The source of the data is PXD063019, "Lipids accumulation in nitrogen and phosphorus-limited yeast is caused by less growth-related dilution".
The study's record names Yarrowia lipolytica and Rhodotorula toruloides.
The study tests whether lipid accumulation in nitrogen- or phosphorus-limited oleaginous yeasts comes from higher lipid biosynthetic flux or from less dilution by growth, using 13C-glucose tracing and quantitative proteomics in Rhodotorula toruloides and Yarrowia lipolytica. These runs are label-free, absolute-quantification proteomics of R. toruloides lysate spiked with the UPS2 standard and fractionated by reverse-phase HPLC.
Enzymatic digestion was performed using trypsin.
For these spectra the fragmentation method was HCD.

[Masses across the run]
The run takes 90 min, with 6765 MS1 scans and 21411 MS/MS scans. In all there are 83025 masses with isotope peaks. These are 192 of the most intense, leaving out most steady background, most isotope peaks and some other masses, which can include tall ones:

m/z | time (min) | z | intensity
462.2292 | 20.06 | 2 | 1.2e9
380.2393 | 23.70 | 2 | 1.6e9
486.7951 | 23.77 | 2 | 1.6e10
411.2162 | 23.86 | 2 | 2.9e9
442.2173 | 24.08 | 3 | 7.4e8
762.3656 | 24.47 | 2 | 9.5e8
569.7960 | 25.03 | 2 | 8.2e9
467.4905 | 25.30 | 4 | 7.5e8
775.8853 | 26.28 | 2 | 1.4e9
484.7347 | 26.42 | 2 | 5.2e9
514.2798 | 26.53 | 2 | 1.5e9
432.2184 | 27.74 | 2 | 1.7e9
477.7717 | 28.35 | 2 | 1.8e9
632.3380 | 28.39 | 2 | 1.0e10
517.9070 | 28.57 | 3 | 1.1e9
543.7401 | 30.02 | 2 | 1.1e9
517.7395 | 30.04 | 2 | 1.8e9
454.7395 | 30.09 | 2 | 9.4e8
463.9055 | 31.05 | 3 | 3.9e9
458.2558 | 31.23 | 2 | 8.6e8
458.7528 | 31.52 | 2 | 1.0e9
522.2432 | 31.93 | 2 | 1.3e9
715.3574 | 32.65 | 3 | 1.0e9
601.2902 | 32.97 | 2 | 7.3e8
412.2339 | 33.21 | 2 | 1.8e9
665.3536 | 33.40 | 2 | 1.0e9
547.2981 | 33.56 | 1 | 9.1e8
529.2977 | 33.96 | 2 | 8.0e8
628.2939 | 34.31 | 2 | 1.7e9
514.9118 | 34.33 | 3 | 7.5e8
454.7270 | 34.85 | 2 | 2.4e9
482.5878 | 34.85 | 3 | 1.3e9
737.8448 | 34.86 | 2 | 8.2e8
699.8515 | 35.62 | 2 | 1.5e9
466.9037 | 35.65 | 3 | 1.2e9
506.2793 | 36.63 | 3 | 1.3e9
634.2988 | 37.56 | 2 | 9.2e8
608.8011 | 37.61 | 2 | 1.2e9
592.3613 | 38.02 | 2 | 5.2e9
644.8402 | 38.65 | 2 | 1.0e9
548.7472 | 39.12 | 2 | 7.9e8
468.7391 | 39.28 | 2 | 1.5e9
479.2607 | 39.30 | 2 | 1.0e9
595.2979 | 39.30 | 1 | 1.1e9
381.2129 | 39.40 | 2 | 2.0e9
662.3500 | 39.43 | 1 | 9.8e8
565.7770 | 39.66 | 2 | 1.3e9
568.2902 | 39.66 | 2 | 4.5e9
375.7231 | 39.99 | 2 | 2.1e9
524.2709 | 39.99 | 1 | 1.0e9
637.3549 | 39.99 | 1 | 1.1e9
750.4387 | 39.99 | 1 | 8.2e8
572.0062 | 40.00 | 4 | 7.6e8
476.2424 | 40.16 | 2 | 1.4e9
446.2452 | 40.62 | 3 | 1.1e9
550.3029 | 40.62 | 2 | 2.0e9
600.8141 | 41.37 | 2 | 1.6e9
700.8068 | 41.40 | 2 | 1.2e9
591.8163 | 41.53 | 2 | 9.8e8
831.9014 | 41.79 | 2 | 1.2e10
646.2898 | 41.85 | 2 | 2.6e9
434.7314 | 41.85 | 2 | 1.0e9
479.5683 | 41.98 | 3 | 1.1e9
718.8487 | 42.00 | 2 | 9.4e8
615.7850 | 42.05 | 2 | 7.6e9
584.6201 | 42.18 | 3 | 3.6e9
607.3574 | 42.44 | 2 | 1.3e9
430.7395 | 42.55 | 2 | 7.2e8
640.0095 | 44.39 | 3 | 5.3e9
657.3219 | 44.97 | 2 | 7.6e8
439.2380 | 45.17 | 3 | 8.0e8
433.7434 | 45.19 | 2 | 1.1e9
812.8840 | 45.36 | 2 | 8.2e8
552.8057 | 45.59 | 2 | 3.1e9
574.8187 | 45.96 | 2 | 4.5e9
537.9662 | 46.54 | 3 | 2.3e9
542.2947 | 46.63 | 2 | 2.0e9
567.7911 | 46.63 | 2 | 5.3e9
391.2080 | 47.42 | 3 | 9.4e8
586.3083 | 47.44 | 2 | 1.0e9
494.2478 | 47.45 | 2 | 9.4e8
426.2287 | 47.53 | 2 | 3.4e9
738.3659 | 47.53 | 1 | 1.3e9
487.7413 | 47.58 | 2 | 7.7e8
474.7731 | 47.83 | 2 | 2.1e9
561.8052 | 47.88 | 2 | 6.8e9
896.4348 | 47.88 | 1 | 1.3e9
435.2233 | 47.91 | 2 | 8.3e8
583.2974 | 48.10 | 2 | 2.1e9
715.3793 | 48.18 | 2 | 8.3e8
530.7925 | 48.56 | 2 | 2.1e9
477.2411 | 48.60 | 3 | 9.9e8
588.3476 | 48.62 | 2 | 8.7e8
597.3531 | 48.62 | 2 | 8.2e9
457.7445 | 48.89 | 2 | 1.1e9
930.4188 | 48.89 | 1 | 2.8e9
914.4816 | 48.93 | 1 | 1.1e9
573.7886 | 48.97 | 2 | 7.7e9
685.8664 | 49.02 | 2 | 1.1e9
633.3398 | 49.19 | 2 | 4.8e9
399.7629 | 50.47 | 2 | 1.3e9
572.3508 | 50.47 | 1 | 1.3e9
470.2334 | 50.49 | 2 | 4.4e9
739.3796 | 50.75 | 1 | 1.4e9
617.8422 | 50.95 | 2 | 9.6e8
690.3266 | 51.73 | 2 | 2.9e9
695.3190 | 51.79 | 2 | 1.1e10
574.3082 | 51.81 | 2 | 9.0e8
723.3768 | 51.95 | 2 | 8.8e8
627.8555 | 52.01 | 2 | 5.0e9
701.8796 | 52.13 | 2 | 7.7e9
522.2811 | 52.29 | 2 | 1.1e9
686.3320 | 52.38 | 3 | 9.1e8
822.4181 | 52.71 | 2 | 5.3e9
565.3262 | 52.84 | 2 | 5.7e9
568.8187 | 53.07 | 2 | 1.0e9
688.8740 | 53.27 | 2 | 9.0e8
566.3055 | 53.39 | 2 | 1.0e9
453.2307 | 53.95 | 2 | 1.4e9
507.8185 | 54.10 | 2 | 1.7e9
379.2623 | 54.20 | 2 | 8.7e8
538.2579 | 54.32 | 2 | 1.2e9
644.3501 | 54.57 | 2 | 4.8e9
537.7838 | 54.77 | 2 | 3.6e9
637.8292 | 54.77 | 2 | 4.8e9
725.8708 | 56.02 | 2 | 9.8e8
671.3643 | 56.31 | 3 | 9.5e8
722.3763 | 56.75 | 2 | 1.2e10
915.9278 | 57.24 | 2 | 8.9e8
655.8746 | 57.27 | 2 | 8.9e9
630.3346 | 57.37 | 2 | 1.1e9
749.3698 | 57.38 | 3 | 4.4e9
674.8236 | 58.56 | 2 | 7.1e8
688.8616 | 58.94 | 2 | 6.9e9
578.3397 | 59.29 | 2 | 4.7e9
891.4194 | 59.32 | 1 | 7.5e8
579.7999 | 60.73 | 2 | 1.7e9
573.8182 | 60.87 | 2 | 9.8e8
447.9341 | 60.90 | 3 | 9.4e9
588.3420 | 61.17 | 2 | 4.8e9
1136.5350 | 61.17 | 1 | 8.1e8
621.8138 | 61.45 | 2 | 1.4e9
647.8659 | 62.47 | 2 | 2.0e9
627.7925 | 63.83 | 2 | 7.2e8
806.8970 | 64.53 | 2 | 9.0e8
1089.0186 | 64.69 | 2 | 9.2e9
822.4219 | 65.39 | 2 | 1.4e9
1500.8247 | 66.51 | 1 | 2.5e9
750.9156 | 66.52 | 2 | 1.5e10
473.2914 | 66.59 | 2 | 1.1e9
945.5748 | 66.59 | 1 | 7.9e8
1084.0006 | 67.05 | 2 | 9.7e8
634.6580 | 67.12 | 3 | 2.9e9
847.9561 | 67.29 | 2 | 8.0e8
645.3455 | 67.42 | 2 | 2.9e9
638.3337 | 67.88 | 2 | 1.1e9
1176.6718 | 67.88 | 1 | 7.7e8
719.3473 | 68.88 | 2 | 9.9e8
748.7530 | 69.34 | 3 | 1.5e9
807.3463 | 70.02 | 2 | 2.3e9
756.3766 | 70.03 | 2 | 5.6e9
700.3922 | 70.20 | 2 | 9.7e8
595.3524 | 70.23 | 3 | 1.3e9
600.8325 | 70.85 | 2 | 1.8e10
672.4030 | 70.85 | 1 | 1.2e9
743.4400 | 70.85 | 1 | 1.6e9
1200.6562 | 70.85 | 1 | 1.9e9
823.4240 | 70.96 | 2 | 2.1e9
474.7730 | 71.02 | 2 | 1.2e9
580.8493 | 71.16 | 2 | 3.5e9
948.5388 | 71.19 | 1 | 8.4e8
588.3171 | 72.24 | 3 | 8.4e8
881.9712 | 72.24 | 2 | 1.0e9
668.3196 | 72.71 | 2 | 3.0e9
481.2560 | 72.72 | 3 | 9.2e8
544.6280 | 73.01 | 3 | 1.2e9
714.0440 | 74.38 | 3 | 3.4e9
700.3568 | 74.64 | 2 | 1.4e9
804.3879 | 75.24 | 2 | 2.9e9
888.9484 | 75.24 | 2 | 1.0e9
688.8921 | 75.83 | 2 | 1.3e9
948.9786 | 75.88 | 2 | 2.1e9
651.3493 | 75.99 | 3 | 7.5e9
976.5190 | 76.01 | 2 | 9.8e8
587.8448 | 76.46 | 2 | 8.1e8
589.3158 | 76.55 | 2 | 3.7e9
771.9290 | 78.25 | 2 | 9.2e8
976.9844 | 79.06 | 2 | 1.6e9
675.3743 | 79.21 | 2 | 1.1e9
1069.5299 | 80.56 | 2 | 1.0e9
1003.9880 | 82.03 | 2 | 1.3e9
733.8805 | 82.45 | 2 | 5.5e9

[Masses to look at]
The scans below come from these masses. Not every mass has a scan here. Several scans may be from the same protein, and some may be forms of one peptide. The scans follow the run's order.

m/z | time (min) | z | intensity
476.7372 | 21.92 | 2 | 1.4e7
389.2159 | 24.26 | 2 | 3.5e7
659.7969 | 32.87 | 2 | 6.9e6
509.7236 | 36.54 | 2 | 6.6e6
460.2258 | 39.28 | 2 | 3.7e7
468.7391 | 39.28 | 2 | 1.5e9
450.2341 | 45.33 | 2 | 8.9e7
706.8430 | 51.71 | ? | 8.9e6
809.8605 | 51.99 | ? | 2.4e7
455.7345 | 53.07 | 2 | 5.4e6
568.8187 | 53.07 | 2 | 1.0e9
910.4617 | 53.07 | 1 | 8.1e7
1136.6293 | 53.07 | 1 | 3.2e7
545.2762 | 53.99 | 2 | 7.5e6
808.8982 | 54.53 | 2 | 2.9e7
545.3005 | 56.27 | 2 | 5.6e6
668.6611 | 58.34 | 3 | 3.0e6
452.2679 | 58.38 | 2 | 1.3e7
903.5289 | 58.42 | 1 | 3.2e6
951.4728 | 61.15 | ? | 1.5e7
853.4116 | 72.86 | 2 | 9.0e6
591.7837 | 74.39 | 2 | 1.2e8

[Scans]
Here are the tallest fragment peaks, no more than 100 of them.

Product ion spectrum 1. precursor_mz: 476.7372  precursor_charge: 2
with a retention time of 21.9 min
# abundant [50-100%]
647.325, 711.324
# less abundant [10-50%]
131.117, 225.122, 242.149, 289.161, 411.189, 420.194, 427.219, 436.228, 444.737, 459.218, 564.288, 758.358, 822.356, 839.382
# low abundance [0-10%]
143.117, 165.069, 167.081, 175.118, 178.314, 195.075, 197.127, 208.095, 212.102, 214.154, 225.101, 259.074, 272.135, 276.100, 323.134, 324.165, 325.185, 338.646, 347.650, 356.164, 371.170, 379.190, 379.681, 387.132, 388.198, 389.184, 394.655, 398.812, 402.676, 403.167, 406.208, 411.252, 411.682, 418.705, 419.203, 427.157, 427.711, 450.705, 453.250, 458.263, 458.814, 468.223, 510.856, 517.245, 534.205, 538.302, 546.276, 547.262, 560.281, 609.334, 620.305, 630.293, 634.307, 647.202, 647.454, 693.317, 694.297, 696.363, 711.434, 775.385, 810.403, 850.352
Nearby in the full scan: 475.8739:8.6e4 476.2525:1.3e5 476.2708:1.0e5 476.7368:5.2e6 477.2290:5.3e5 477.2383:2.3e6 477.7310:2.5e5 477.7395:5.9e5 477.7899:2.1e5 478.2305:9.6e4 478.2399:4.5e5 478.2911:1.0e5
Marked peaks:
175.118 → y1
289.161 → y2
436.228 → y3
564.288 → y4
711.324 → y5
356.164 → y5^2
839.382 → y6
420.194 → y6^2
242.149 → b2
389.184 → b3
517.245 → b4
272.135 → y2-NH3
419.203 → y3-NH3
546.276 → y4-H2O
547.262 → y4-NH3
647.325 → y5-CH4SO
694.297 → y5-NH3
324.165 → y5-CH4SO^2
347.650 → y5-NH3^2
775.385 → y6-CH4SO
822.356 → y6-NH3
411.682 → y6-NH3^2
225.122 → b2-NH3
325.185 → b3-CH4SO
371.170 → b3-H2O
214.154 → a2
444.737 → prec-CH4SO^2
468.223 → prec-NH3^2
276.100 → internal-QM(ox)
Suggested sequence: LQM(ox)QFNR
Certainty: 99%
From: ATP synthase subunit gamma (AAT19DRAFT_11958, A0A061B2X6)

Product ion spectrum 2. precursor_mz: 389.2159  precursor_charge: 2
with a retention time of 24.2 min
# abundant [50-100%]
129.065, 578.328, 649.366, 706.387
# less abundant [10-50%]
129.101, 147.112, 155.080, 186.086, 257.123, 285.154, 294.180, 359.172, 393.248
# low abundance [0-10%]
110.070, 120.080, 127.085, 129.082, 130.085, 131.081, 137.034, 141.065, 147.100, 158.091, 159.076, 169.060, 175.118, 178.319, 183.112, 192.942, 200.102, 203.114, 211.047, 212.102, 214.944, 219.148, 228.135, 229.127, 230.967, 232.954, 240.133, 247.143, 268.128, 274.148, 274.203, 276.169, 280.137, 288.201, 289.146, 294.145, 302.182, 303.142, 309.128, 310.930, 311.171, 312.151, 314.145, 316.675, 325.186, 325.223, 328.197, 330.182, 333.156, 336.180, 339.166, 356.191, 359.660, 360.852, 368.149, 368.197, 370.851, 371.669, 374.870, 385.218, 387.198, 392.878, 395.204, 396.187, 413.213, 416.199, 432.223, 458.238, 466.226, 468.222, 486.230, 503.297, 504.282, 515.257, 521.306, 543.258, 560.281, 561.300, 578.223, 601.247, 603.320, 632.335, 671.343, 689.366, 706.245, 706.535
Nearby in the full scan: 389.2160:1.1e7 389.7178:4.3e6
Marked peaks:
147.112 → y1
294.180 → y2
393.248 → y3
521.306 → y4
578.328 → y5
649.366 → y6
325.186 → y6^2
706.387 → y7
129.065 → b2
200.102 → b3
257.123 → b4
129.101 → y1-H2O
130.085 → y1-NH3
276.169 → y2-H2O
503.297 → y4-H2O
504.282 → y4-NH3
561.300 → y5-NH3
632.335 → y6-NH3
316.675 → y6-NH3^2
689.366 → y7-NH3
229.127 → a4
158.091 → internal-GQ-CO
186.086 → internal-GQ
219.148 → internal-VF-CO
228.135 → internal-QV
247.143 → internal-VF
285.154 → internal-GQV
314.145 → internal-GAGQ
356.191 → internal-AGQV
432.223 → internal-GQVF
120.080 → imm F
Suggested sequence: AGAGQVFK
Certainty: 99%
From: Ribosomal protein L38e (Rt10032_c12g4798, A0A511KK78)

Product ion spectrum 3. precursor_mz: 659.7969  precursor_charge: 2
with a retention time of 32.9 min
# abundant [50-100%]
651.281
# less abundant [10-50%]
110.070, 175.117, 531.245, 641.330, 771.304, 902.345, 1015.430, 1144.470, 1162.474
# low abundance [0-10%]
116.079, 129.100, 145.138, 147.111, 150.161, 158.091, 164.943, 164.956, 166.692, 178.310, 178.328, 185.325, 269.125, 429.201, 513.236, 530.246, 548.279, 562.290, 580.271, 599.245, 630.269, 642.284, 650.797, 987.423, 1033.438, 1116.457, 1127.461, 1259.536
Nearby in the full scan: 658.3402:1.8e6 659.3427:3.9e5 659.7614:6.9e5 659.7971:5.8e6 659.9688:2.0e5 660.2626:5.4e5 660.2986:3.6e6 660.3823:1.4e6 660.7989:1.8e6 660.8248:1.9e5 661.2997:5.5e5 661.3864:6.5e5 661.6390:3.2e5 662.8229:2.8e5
Marked peaks:
175.117 → y1
548.279 → y4
1033.438 → y7
1162.474 → y8
771.304 → b5
902.345 → b6
1015.430 → b7
1144.470 → b8
158.091 → y1-NH3
269.125 → b2-NH3
651.281 → prec-NH3^2
Suggested sequence: REC(nem)QEMLER
Certainty: 95%
From: Eukaryotic translation initiation factor 3 subunit B (PRT1, A0A0K3CEB3)

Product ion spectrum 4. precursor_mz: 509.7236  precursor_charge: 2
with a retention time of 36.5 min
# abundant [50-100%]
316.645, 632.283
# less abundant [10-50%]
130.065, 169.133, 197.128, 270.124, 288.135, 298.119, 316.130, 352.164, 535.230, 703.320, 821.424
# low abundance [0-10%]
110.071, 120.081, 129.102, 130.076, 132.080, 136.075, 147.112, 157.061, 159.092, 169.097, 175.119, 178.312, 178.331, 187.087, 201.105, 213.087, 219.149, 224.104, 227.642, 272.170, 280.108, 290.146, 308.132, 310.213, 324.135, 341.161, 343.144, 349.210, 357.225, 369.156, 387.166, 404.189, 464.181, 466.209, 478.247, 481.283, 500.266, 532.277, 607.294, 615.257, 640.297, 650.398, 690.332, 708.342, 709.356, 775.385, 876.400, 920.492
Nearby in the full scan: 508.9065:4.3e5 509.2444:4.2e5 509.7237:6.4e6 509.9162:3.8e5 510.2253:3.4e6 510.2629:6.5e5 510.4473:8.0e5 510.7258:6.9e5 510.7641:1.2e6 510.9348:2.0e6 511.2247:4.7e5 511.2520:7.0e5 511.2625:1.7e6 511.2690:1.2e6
Marked peaks:
175.119 → y1
290.146 → y2
404.189 → y3
535.230 → y4
632.283 → y5
316.645 → y5^2
703.320 → y6
352.164 → y6^2
316.130 → b2
387.166 → b3
615.257 → b5
308.132 → y5-NH3^2
298.119 → b2-H2O
369.156 → b3-H2O
466.209 → b4-H2O
288.135 → a2
169.097 → internal-AP
343.144 → internal-PMN
159.092 → imm W
Suggested sequence: EWAPMNDR
Certainty: 99%
From: Eukaryotic translation initiation factor 3 subunit B (PRT1, A0A0K3CEB3)

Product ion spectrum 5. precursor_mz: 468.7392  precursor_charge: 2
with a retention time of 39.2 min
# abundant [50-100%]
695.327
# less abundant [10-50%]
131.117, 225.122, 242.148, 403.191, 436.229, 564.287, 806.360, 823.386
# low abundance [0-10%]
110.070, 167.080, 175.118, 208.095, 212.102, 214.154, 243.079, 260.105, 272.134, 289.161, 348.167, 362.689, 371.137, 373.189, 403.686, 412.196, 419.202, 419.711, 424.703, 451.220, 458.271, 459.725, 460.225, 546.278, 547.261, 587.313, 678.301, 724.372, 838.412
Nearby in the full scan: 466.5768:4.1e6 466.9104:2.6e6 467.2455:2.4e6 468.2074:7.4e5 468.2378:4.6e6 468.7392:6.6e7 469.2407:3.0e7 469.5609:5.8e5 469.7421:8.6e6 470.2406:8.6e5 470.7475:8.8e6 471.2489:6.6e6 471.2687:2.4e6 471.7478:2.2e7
Against scan 1, this peptide measures about 16.00 Da lighter. Shared peaks include that scan's b2, y1, y2, y3 and y4. Moved by the same mass, divided by the ion's charge: scan 1's b3 to 373.189, y5 to 695.327, y5^2 to 348.167, y6 to 823.386, y6^2 to 412.196.
Marked peaks:
175.118 → y1
289.161 → y2
436.229 → y3
564.287 → y4
695.327 → y5
348.167 → y5^2
823.386 → y6
412.196 → y6^2
242.148 → b2
373.189 → b3
272.134 → y2-NH3
419.202 → y3-NH3
546.278 → y4-H2O
547.261 → y4-NH3
678.301 → y5-NH3
806.360 → y6-NH3
403.686 → y6-NH3^2
225.122 → b2-NH3
214.154 → a2
460.225 → prec-NH3^2
260.105 → internal-QM
Suggested sequence: LQMQFNR
Certainty: 99%
From: ATP synthase subunit gamma (AAT19DRAFT_11958, A0A061B2X6)

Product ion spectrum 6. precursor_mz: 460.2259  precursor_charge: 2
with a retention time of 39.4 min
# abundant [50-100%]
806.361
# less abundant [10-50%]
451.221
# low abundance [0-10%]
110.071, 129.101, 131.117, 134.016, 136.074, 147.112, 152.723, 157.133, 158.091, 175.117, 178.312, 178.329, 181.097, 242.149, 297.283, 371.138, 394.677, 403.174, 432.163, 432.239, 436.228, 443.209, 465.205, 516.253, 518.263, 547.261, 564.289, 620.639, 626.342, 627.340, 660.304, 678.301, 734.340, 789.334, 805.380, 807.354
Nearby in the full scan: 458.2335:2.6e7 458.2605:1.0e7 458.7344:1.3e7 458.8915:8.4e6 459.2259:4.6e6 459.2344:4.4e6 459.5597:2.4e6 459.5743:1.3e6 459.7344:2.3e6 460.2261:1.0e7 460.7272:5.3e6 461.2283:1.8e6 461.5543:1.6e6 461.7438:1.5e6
Marked peaks:
175.117 → y1
436.228 → y3
547.261 → y4
678.301 → y5
806.361 → y6
242.149 → b2
158.091 → y1-NH3
789.334 → y6-NH3
451.221 → prec-H2O^2
371.138 → internal-QMQ(-nh3)
Suggested sequence: LQMQ(-nh3)FNR
Certainty: 50%
Other contenders: LQ(-nh3)MQFNR, 10%; another sequence or form, 40%
From: ATP synthase subunit gamma (AAT19DRAFT_11958, A0A061B2X6), if the peptide is right

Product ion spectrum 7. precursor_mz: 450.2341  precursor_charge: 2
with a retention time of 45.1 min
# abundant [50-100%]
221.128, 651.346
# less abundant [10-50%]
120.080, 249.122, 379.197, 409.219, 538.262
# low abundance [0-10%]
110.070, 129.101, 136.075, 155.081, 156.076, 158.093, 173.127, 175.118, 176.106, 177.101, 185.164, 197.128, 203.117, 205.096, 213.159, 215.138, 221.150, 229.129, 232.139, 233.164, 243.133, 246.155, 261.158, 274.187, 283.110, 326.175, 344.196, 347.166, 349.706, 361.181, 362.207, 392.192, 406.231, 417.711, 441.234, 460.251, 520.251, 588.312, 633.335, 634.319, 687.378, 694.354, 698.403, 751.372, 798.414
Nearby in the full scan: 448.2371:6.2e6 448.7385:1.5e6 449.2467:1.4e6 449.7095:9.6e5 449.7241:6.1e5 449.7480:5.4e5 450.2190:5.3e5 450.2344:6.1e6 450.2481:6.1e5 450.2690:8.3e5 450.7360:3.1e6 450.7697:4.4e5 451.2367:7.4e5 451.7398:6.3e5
Marked peaks:
175.118 → y1
246.155 → y2
409.219 → y3
538.262 → y4
651.346 → y5
326.175 → y5^2
798.414 → y6
249.122 → b2
362.207 → b3
158.093 → y1-NH3
229.129 → y2-NH3
392.192 → y3-NH3
520.251 → y4-H2O
633.335 → y5-H2O
634.319 → y5-NH3
344.196 → b3-H2O
221.128 → a2
215.138 → internal-LE-CO
233.164 → internal-FL-CO
243.133 → internal-LE
261.158 → internal-FL
120.080 → imm F
136.075 → imm Y
Suggested sequence: TFLEYAR
Certainty: 99%
From: Ribosomal protein L38e (Rt10032_c12g4798, A0A511KK78)

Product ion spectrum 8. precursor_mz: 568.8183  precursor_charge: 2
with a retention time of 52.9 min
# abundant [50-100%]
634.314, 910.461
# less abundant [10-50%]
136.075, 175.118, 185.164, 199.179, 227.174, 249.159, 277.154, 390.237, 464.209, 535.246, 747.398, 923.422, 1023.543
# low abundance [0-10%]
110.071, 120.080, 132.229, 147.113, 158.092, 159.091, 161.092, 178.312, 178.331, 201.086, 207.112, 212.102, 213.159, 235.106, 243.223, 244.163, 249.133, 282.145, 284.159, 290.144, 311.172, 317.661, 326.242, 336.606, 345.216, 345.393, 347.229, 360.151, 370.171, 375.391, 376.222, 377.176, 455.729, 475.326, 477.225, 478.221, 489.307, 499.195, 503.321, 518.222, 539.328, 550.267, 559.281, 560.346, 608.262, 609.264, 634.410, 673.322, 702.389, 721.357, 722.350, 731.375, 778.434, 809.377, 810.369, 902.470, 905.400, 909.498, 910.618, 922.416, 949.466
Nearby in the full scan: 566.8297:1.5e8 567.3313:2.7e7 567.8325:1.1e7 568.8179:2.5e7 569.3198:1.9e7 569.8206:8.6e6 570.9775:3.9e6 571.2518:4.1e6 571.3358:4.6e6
Marked peaks:
175.118 → y1
290.144 → y2
377.176 → y3
464.209 → y4
535.246 → y5
634.314 → y6
317.661 → y6^2
747.398 → y7
910.461 → y8
455.729 → y8^2
1023.543 → y9
227.174 → b2
390.237 → b3
503.321 → b4
158.092 → y1-NH3
360.151 → y3-NH3
518.222 → y5-NH3
199.179 → a2
475.326 → a4
185.164 → internal-IV-CO
213.159 → internal-IV
249.159 → internal-LY-CO
277.154 → internal-LY
376.222 → internal-YIV
489.307 → internal-LYIV
136.075 → imm Y
Suggested sequence: ILYIVASSDR
Certainty: 99%
From: ATP synthase subunit gamma (AAT19DRAFT_11958, A0A061B2X6)

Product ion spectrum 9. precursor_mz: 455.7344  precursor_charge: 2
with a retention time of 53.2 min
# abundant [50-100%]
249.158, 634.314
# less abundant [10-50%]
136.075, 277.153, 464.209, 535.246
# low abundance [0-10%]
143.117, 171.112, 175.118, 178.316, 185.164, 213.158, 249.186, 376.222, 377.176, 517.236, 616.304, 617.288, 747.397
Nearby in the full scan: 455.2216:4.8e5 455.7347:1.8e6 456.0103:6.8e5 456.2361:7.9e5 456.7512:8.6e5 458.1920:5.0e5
Relative to scan 8, the neutral mass is about 226.17 Da lighter. The two peak together, so the shorter may have broken off the longer in the ion source. Recurring here: scan 8's y1, y3, y4, y5, y6 and y7. Shifted by that mass: scan 8's b4 to 277.153 (b2 here).
Marked peaks:
175.118 → y1
377.176 → y3
464.209 → y4
535.246 → y5
634.314 → y6
747.397 → y7
277.153 → b2
376.222 → b3
517.236 → y5-H2O
616.304 → y6-H2O
617.288 → y6-NH3
249.158 → a2
143.117 → internal-VA-CO
171.112 → internal-VA
185.164 → internal-IV-CO
213.158 → internal-IV
136.075 → imm Y
Suggested sequence: YIVASSDR
Certainty: 99%
From: ATP synthase subunit gamma (AAT19DRAFT_11958, A0A061B2X6)

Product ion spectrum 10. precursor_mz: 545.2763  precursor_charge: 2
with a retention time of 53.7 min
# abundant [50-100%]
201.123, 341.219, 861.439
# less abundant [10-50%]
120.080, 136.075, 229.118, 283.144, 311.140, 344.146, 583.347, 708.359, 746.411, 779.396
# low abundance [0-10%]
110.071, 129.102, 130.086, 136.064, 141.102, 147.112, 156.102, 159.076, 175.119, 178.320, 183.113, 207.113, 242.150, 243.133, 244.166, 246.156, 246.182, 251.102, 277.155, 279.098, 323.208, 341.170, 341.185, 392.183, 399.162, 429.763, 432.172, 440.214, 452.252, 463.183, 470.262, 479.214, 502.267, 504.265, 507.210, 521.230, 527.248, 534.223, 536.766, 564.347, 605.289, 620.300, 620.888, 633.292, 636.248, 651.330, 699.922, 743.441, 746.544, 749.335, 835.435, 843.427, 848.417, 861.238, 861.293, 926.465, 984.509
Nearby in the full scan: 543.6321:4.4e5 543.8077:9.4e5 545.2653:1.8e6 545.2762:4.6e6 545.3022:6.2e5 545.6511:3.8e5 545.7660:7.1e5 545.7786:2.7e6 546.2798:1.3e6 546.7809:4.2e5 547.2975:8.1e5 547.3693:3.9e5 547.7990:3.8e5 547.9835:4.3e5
Marked peaks:
147.112 → y1
244.166 → y2
341.219 → y3
470.262 → y4
583.347 → y5
746.411 → y6
861.439 → y7
229.118 → b2
344.146 → b3
507.210 → b4
620.300 → b5
749.335 → b6
129.102 → y1-H2O
130.086 → y1-NH3
323.208 → y3-H2O
452.252 → y4-H2O
843.427 → y7-H2O
201.123 → a2
479.214 → a4
536.766 → prec-NH3^2
243.133 → internal-LE
251.102 → internal-DY-CO
277.155 → internal-YL
279.098 → internal-DY
392.183 → internal-IDY
136.075 → imm Y
Suggested sequence: DIDYLEPPK
Certainty: 99%
From: Eukaryotic translation initiation factor 3 subunit B (PRT1, A0A0K3CEB3)
Another precursor seems to contribute: YFAGFEEVK (2+), giving y2 246.182, b2 311.140, y4 504.265, y6 708.359, y7 779.396, y8 926.465

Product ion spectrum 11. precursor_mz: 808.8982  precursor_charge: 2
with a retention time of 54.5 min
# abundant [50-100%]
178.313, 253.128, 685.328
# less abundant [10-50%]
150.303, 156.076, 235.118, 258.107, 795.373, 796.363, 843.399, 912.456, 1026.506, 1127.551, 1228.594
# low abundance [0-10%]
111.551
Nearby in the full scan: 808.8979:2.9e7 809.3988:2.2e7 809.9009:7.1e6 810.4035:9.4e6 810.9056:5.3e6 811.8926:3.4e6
Marked peaks:
156.076 → y1
253.128 → y2
685.328 → y6
912.456 → y8
1026.506 → y9
1127.551 → y10
1228.594 → y11
235.118 → y2-H2O
795.373 → y7-H2O
796.363 → y7-NH3
258.107 → b3-H2O
Suggested sequence: TSSLTTNVQPFSTPH
Certainty: 99%
From: BY PROTMAP: gi|472584402|gb|EMS21996.1| DNA/RNA helicase, DEAD/DEAH box type [Rhodosporidium toruloides NP11] gi|647395260|emb|CDR36546.1| RHTO0S02e03576g1_1 [Rhodosporidium toruloides] (FGENESH: predicted gene_8.401, A0A0K3CJH8)

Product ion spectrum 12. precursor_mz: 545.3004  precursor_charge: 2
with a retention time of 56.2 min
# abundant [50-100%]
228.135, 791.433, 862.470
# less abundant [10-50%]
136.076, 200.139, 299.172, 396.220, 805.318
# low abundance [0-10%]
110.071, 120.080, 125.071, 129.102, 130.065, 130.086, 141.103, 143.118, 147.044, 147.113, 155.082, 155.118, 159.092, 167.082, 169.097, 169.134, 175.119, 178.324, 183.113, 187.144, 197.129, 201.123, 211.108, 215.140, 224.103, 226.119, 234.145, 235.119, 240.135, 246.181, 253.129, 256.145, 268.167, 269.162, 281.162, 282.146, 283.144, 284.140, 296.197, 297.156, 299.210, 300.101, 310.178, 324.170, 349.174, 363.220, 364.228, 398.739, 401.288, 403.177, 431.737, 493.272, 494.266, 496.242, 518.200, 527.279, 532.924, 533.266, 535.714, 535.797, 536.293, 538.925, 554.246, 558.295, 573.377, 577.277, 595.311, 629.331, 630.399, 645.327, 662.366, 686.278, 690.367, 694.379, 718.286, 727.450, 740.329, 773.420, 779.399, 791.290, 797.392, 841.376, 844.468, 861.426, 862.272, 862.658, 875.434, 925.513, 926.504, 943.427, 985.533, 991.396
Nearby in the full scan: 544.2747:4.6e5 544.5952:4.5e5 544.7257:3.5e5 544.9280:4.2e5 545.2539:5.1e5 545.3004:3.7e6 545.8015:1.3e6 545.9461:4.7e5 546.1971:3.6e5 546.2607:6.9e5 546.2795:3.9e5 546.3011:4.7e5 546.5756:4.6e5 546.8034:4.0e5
Marked peaks:
147.113 → y1
234.145 → y2
349.174 → y3
496.242 → y4
595.311 → y5
694.379 → y6
791.433 → y7
862.470 → y8
431.737 → y8^2
228.135 → b2
299.172 → b3
396.220 → b4
129.102 → y1-H2O
130.086 → y1-NH3
773.420 → y7-H2O
211.108 → b2-NH3
281.162 → b3-H2O
282.146 → b3-NH3
200.139 → a2
536.293 → prec-H2O^2
141.103 → internal-AP-CO
169.097 → internal-AP
169.134 → internal-PV-CO
197.129 → internal-PV
268.167 → internal-APV
296.197 → internal-PVV
558.295 → internal-PVVFD
645.327 → internal-PVVFDS
120.080 → imm F
Suggested sequence: NLAPVVFDSK
Certainty: 99%
From: BY PROTMAP: gi|342319870|gb|EGU11815.1| Proteophosphoglycan ppg4 [Rhodotorula glutinis ATCC 204091] (FGENESH: predicted gene_3.269, A0A0K3CBE7)

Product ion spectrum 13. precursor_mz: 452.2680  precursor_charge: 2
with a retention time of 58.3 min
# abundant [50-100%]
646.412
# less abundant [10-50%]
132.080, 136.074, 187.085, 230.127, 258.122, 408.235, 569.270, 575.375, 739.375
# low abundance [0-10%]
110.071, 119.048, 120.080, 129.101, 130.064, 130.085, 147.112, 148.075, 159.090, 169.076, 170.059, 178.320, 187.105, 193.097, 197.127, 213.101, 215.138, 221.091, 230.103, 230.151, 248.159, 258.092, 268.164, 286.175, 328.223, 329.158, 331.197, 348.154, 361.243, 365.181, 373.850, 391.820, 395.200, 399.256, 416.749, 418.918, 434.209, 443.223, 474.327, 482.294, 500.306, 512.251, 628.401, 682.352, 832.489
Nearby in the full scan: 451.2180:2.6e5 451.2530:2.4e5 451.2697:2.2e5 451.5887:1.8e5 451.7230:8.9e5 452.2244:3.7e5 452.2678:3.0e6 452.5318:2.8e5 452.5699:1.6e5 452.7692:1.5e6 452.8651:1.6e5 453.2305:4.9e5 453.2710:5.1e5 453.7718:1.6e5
Marked peaks:
147.112 → y1
248.159 → y2
361.243 → y3
474.327 → y4
575.375 → y5
646.412 → y6
832.489 → y7
416.749 → y7^2
258.122 → b2
329.158 → b3
129.101 → y1-H2O
130.085 → y1-NH3
230.151 → y2-H2O
628.401 → y6-H2O
408.235 → y7-NH3^2
230.127 → a2
197.127 → internal-TL-H2O
215.138 → internal-TL
268.164 → internal-ATL-H2O
286.175 → internal-ATL
328.223 → internal-TLL
399.256 → internal-ATLL
159.090 → imm W
Suggested sequence: AWATLLTK
Certainty: 99%
From: Eukaryotic translation initiation factor 3 subunit B (PRT1, A0A0K3CEB3)

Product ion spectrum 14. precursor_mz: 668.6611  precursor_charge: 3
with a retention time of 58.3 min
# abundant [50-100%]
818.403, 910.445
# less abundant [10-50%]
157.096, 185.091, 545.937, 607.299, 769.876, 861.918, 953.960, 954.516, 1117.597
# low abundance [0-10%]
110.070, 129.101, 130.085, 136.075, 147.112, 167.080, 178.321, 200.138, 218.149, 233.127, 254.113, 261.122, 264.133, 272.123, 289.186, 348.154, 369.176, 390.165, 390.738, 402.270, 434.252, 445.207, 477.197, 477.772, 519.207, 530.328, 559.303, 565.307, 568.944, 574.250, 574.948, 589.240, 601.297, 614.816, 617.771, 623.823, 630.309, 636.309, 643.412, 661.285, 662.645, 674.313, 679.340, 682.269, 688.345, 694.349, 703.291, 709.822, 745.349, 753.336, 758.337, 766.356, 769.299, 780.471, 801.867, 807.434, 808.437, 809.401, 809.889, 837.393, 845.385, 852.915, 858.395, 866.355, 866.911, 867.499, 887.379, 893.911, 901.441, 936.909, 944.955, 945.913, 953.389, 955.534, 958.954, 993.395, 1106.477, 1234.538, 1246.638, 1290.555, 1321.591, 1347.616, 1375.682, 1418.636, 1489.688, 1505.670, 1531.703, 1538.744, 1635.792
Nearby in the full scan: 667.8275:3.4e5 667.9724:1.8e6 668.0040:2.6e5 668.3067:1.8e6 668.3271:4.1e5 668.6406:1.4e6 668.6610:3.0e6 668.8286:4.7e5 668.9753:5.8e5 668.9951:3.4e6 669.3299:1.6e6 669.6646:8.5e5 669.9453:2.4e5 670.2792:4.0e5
Marked peaks: none made
Suggested sequence: not identified

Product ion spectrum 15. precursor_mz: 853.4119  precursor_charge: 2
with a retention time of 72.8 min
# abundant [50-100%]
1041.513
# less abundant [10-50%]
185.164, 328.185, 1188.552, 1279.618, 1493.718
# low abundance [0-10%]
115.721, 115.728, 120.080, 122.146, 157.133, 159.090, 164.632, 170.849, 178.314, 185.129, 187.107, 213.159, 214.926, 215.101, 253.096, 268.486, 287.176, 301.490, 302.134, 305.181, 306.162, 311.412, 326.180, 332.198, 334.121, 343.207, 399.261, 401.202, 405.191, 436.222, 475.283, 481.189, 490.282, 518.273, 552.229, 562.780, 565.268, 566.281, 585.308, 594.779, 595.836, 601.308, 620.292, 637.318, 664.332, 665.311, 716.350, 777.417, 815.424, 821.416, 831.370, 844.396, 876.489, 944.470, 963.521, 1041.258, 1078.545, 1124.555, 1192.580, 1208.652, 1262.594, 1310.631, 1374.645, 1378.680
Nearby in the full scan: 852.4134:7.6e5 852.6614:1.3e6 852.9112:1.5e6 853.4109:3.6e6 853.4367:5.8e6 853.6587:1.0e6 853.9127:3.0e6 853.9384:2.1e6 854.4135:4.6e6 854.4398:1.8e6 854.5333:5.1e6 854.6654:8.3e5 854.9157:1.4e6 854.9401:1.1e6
Marked peaks:
343.207 → y3
585.308 → y5
716.350 → y6
815.424 → y7
944.470 → y8
1041.513 → y9
1188.552 → y10
594.779 → y10^2
1374.645 → y11
185.129 → b2
332.198 → b3
518.273 → b4
665.311 → b5
326.180 → y3-NH3
1124.555 → y10-CH4SO
562.780 → y10-CH4SO^2
1310.631 → y11-CH4SO
157.133 → a2
490.282 → a4
637.318 → a5
821.416 → prec-CH4SO^2
844.396 → prec-H2O^2
334.121 → internal-WM(ox)
405.191 → internal-AFW
481.189 → internal-FWM(ox)
552.229 → internal-AFWM(ox)
120.080 → imm F
159.090 → imm W
Suggested sequence: IAFWM(ox)PEVMNQPAR
Certainty: 99%
From: Eukaryotic translation initiation factor 3 subunit B (PRT1, A0A0K3CEB3)

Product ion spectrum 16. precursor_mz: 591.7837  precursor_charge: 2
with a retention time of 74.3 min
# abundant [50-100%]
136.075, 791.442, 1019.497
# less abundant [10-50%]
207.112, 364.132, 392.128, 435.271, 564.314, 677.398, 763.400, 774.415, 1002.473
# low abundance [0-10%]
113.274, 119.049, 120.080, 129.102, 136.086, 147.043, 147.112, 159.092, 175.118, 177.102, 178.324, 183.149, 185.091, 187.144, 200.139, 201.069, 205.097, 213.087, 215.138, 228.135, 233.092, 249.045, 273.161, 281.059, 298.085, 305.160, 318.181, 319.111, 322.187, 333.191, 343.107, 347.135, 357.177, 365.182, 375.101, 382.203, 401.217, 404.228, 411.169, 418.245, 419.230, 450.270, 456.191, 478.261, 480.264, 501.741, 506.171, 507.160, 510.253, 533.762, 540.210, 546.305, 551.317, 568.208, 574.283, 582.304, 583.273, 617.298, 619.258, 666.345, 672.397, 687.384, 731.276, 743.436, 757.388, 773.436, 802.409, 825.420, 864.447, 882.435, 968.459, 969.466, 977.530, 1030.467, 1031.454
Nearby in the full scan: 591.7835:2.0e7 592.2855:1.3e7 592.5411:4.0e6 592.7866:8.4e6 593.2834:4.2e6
Marked peaks:
175.118 → y1
322.187 → y2
435.271 → y3
564.314 → y4
677.398 → y5
791.442 → y6
1019.497 → y7
510.253 → y7^2
392.128 → b2
506.171 → b3
619.258 → b4
305.160 → y2-NH3
418.245 → y3-NH3
546.305 → y4-H2O
773.436 → y6-H2O
774.415 → y6-NH3
1002.473 → y7-NH3
501.741 → y7-NH3^2
731.276 → b5-NH3
364.132 → a2
583.273 → prec-NH3^2
200.139 → internal-NL-CO
228.135 → internal-NL
343.107 → internal-C(nem)N
357.177 → internal-NLE
456.191 → internal-C(nem)NL
120.080 → imm F
136.075 → imm Y
Suggested sequence: YC(nem)NLELFR
Certainty: 99%
From: Eukaryotic translation initiation factor 3 subunit B (PRT1, A0A0K3CEB3)

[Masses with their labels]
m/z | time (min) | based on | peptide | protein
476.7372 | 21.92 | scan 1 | LQM(ox)QFNR | ATP synthase subunit gamma (A0A061B2X6)
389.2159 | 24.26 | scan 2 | AGAGQVFK | Ribosomal protein L38e (A0A511KK78)
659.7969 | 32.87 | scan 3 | REC(nem)QEMLER | PRT1
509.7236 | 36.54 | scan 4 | EWAPMNDR | PRT1
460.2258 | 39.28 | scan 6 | LQMQ(-nh3)FNR (only a guess) | ATP synthase subunit gamma (A0A061B2X6), if the peptide is right
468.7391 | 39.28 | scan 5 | LQMQFNR | ATP synthase subunit gamma (A0A061B2X6)
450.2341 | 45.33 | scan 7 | TFLEYAR | Ribosomal protein L38e (A0A511KK78)
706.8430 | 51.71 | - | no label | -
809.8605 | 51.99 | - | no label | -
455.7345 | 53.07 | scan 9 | YIVASSDR | ATP synthase subunit gamma (A0A061B2X6)
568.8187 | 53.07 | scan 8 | ILYIVASSDR | ATP synthase subunit gamma (A0A061B2X6)
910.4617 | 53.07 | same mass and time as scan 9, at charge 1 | YIVASSDR | ATP synthase subunit gamma (A0A061B2X6)
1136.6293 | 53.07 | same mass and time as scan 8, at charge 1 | ILYIVASSDR | ATP synthase subunit gamma (A0A061B2X6)
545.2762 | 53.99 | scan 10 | DIDYLEPPK | PRT1
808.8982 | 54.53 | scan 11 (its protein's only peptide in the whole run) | TSSLTTNVQPFSTPH | BY PROTMAP: gi|472584402|gb|EMS21996.1| DNA/RNA helicase, DEAD/DEAH box type [Rhodosporidium toruloides NP11] gi|647395260|emb|CDR36546.1| RHTO0S02e03576g1_1 [Rhodosporidium toruloides] (A0A0K3CJH8) (rests on one peptide)
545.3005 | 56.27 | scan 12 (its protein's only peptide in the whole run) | NLAPVVFDSK | BY PROTMAP: gi|342319870|gb|EGU11815.1| Proteophosphoglycan ppg4 [Rhodotorula glutinis ATCC 204091] (A0A0K3CBE7) (rests on one peptide)
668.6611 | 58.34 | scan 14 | no label | -
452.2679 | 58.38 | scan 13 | AWATLLTK | PRT1
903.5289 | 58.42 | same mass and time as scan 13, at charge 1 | AWATLLTK | PRT1
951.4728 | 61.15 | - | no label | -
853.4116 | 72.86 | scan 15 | IAFWM(ox)PEVMNQPAR | PRT1
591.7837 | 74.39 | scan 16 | YC(nem)NLELFR | PRT1

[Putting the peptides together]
- Scans 1, 5, 8 and 9: 3 peptides of ATP synthase subunit gamma (AAT19DRAFT_11958, A0A061B2X6). These scans cover residues 97-106 and 278-284 of its 304 residues. Scan 6 may belong here too.
- Scans 2 and 7: 2 peptides of Ribosomal protein L38e (Rt10032_c12g4798, A0A511KK78). These scans cover residues 22-28 and 45-52 of its 96 residues.
- Scans 3, 4, 10, 13, 15 and 16: 6 peptides of Eukaryotic translation initiation factor 3 subunit B (PRT1, A0A0K3CEB3). These scans cover residues 343-350, 374-387, 436-443, 692-700, 730-737 and 785-793 of its 1033 residues.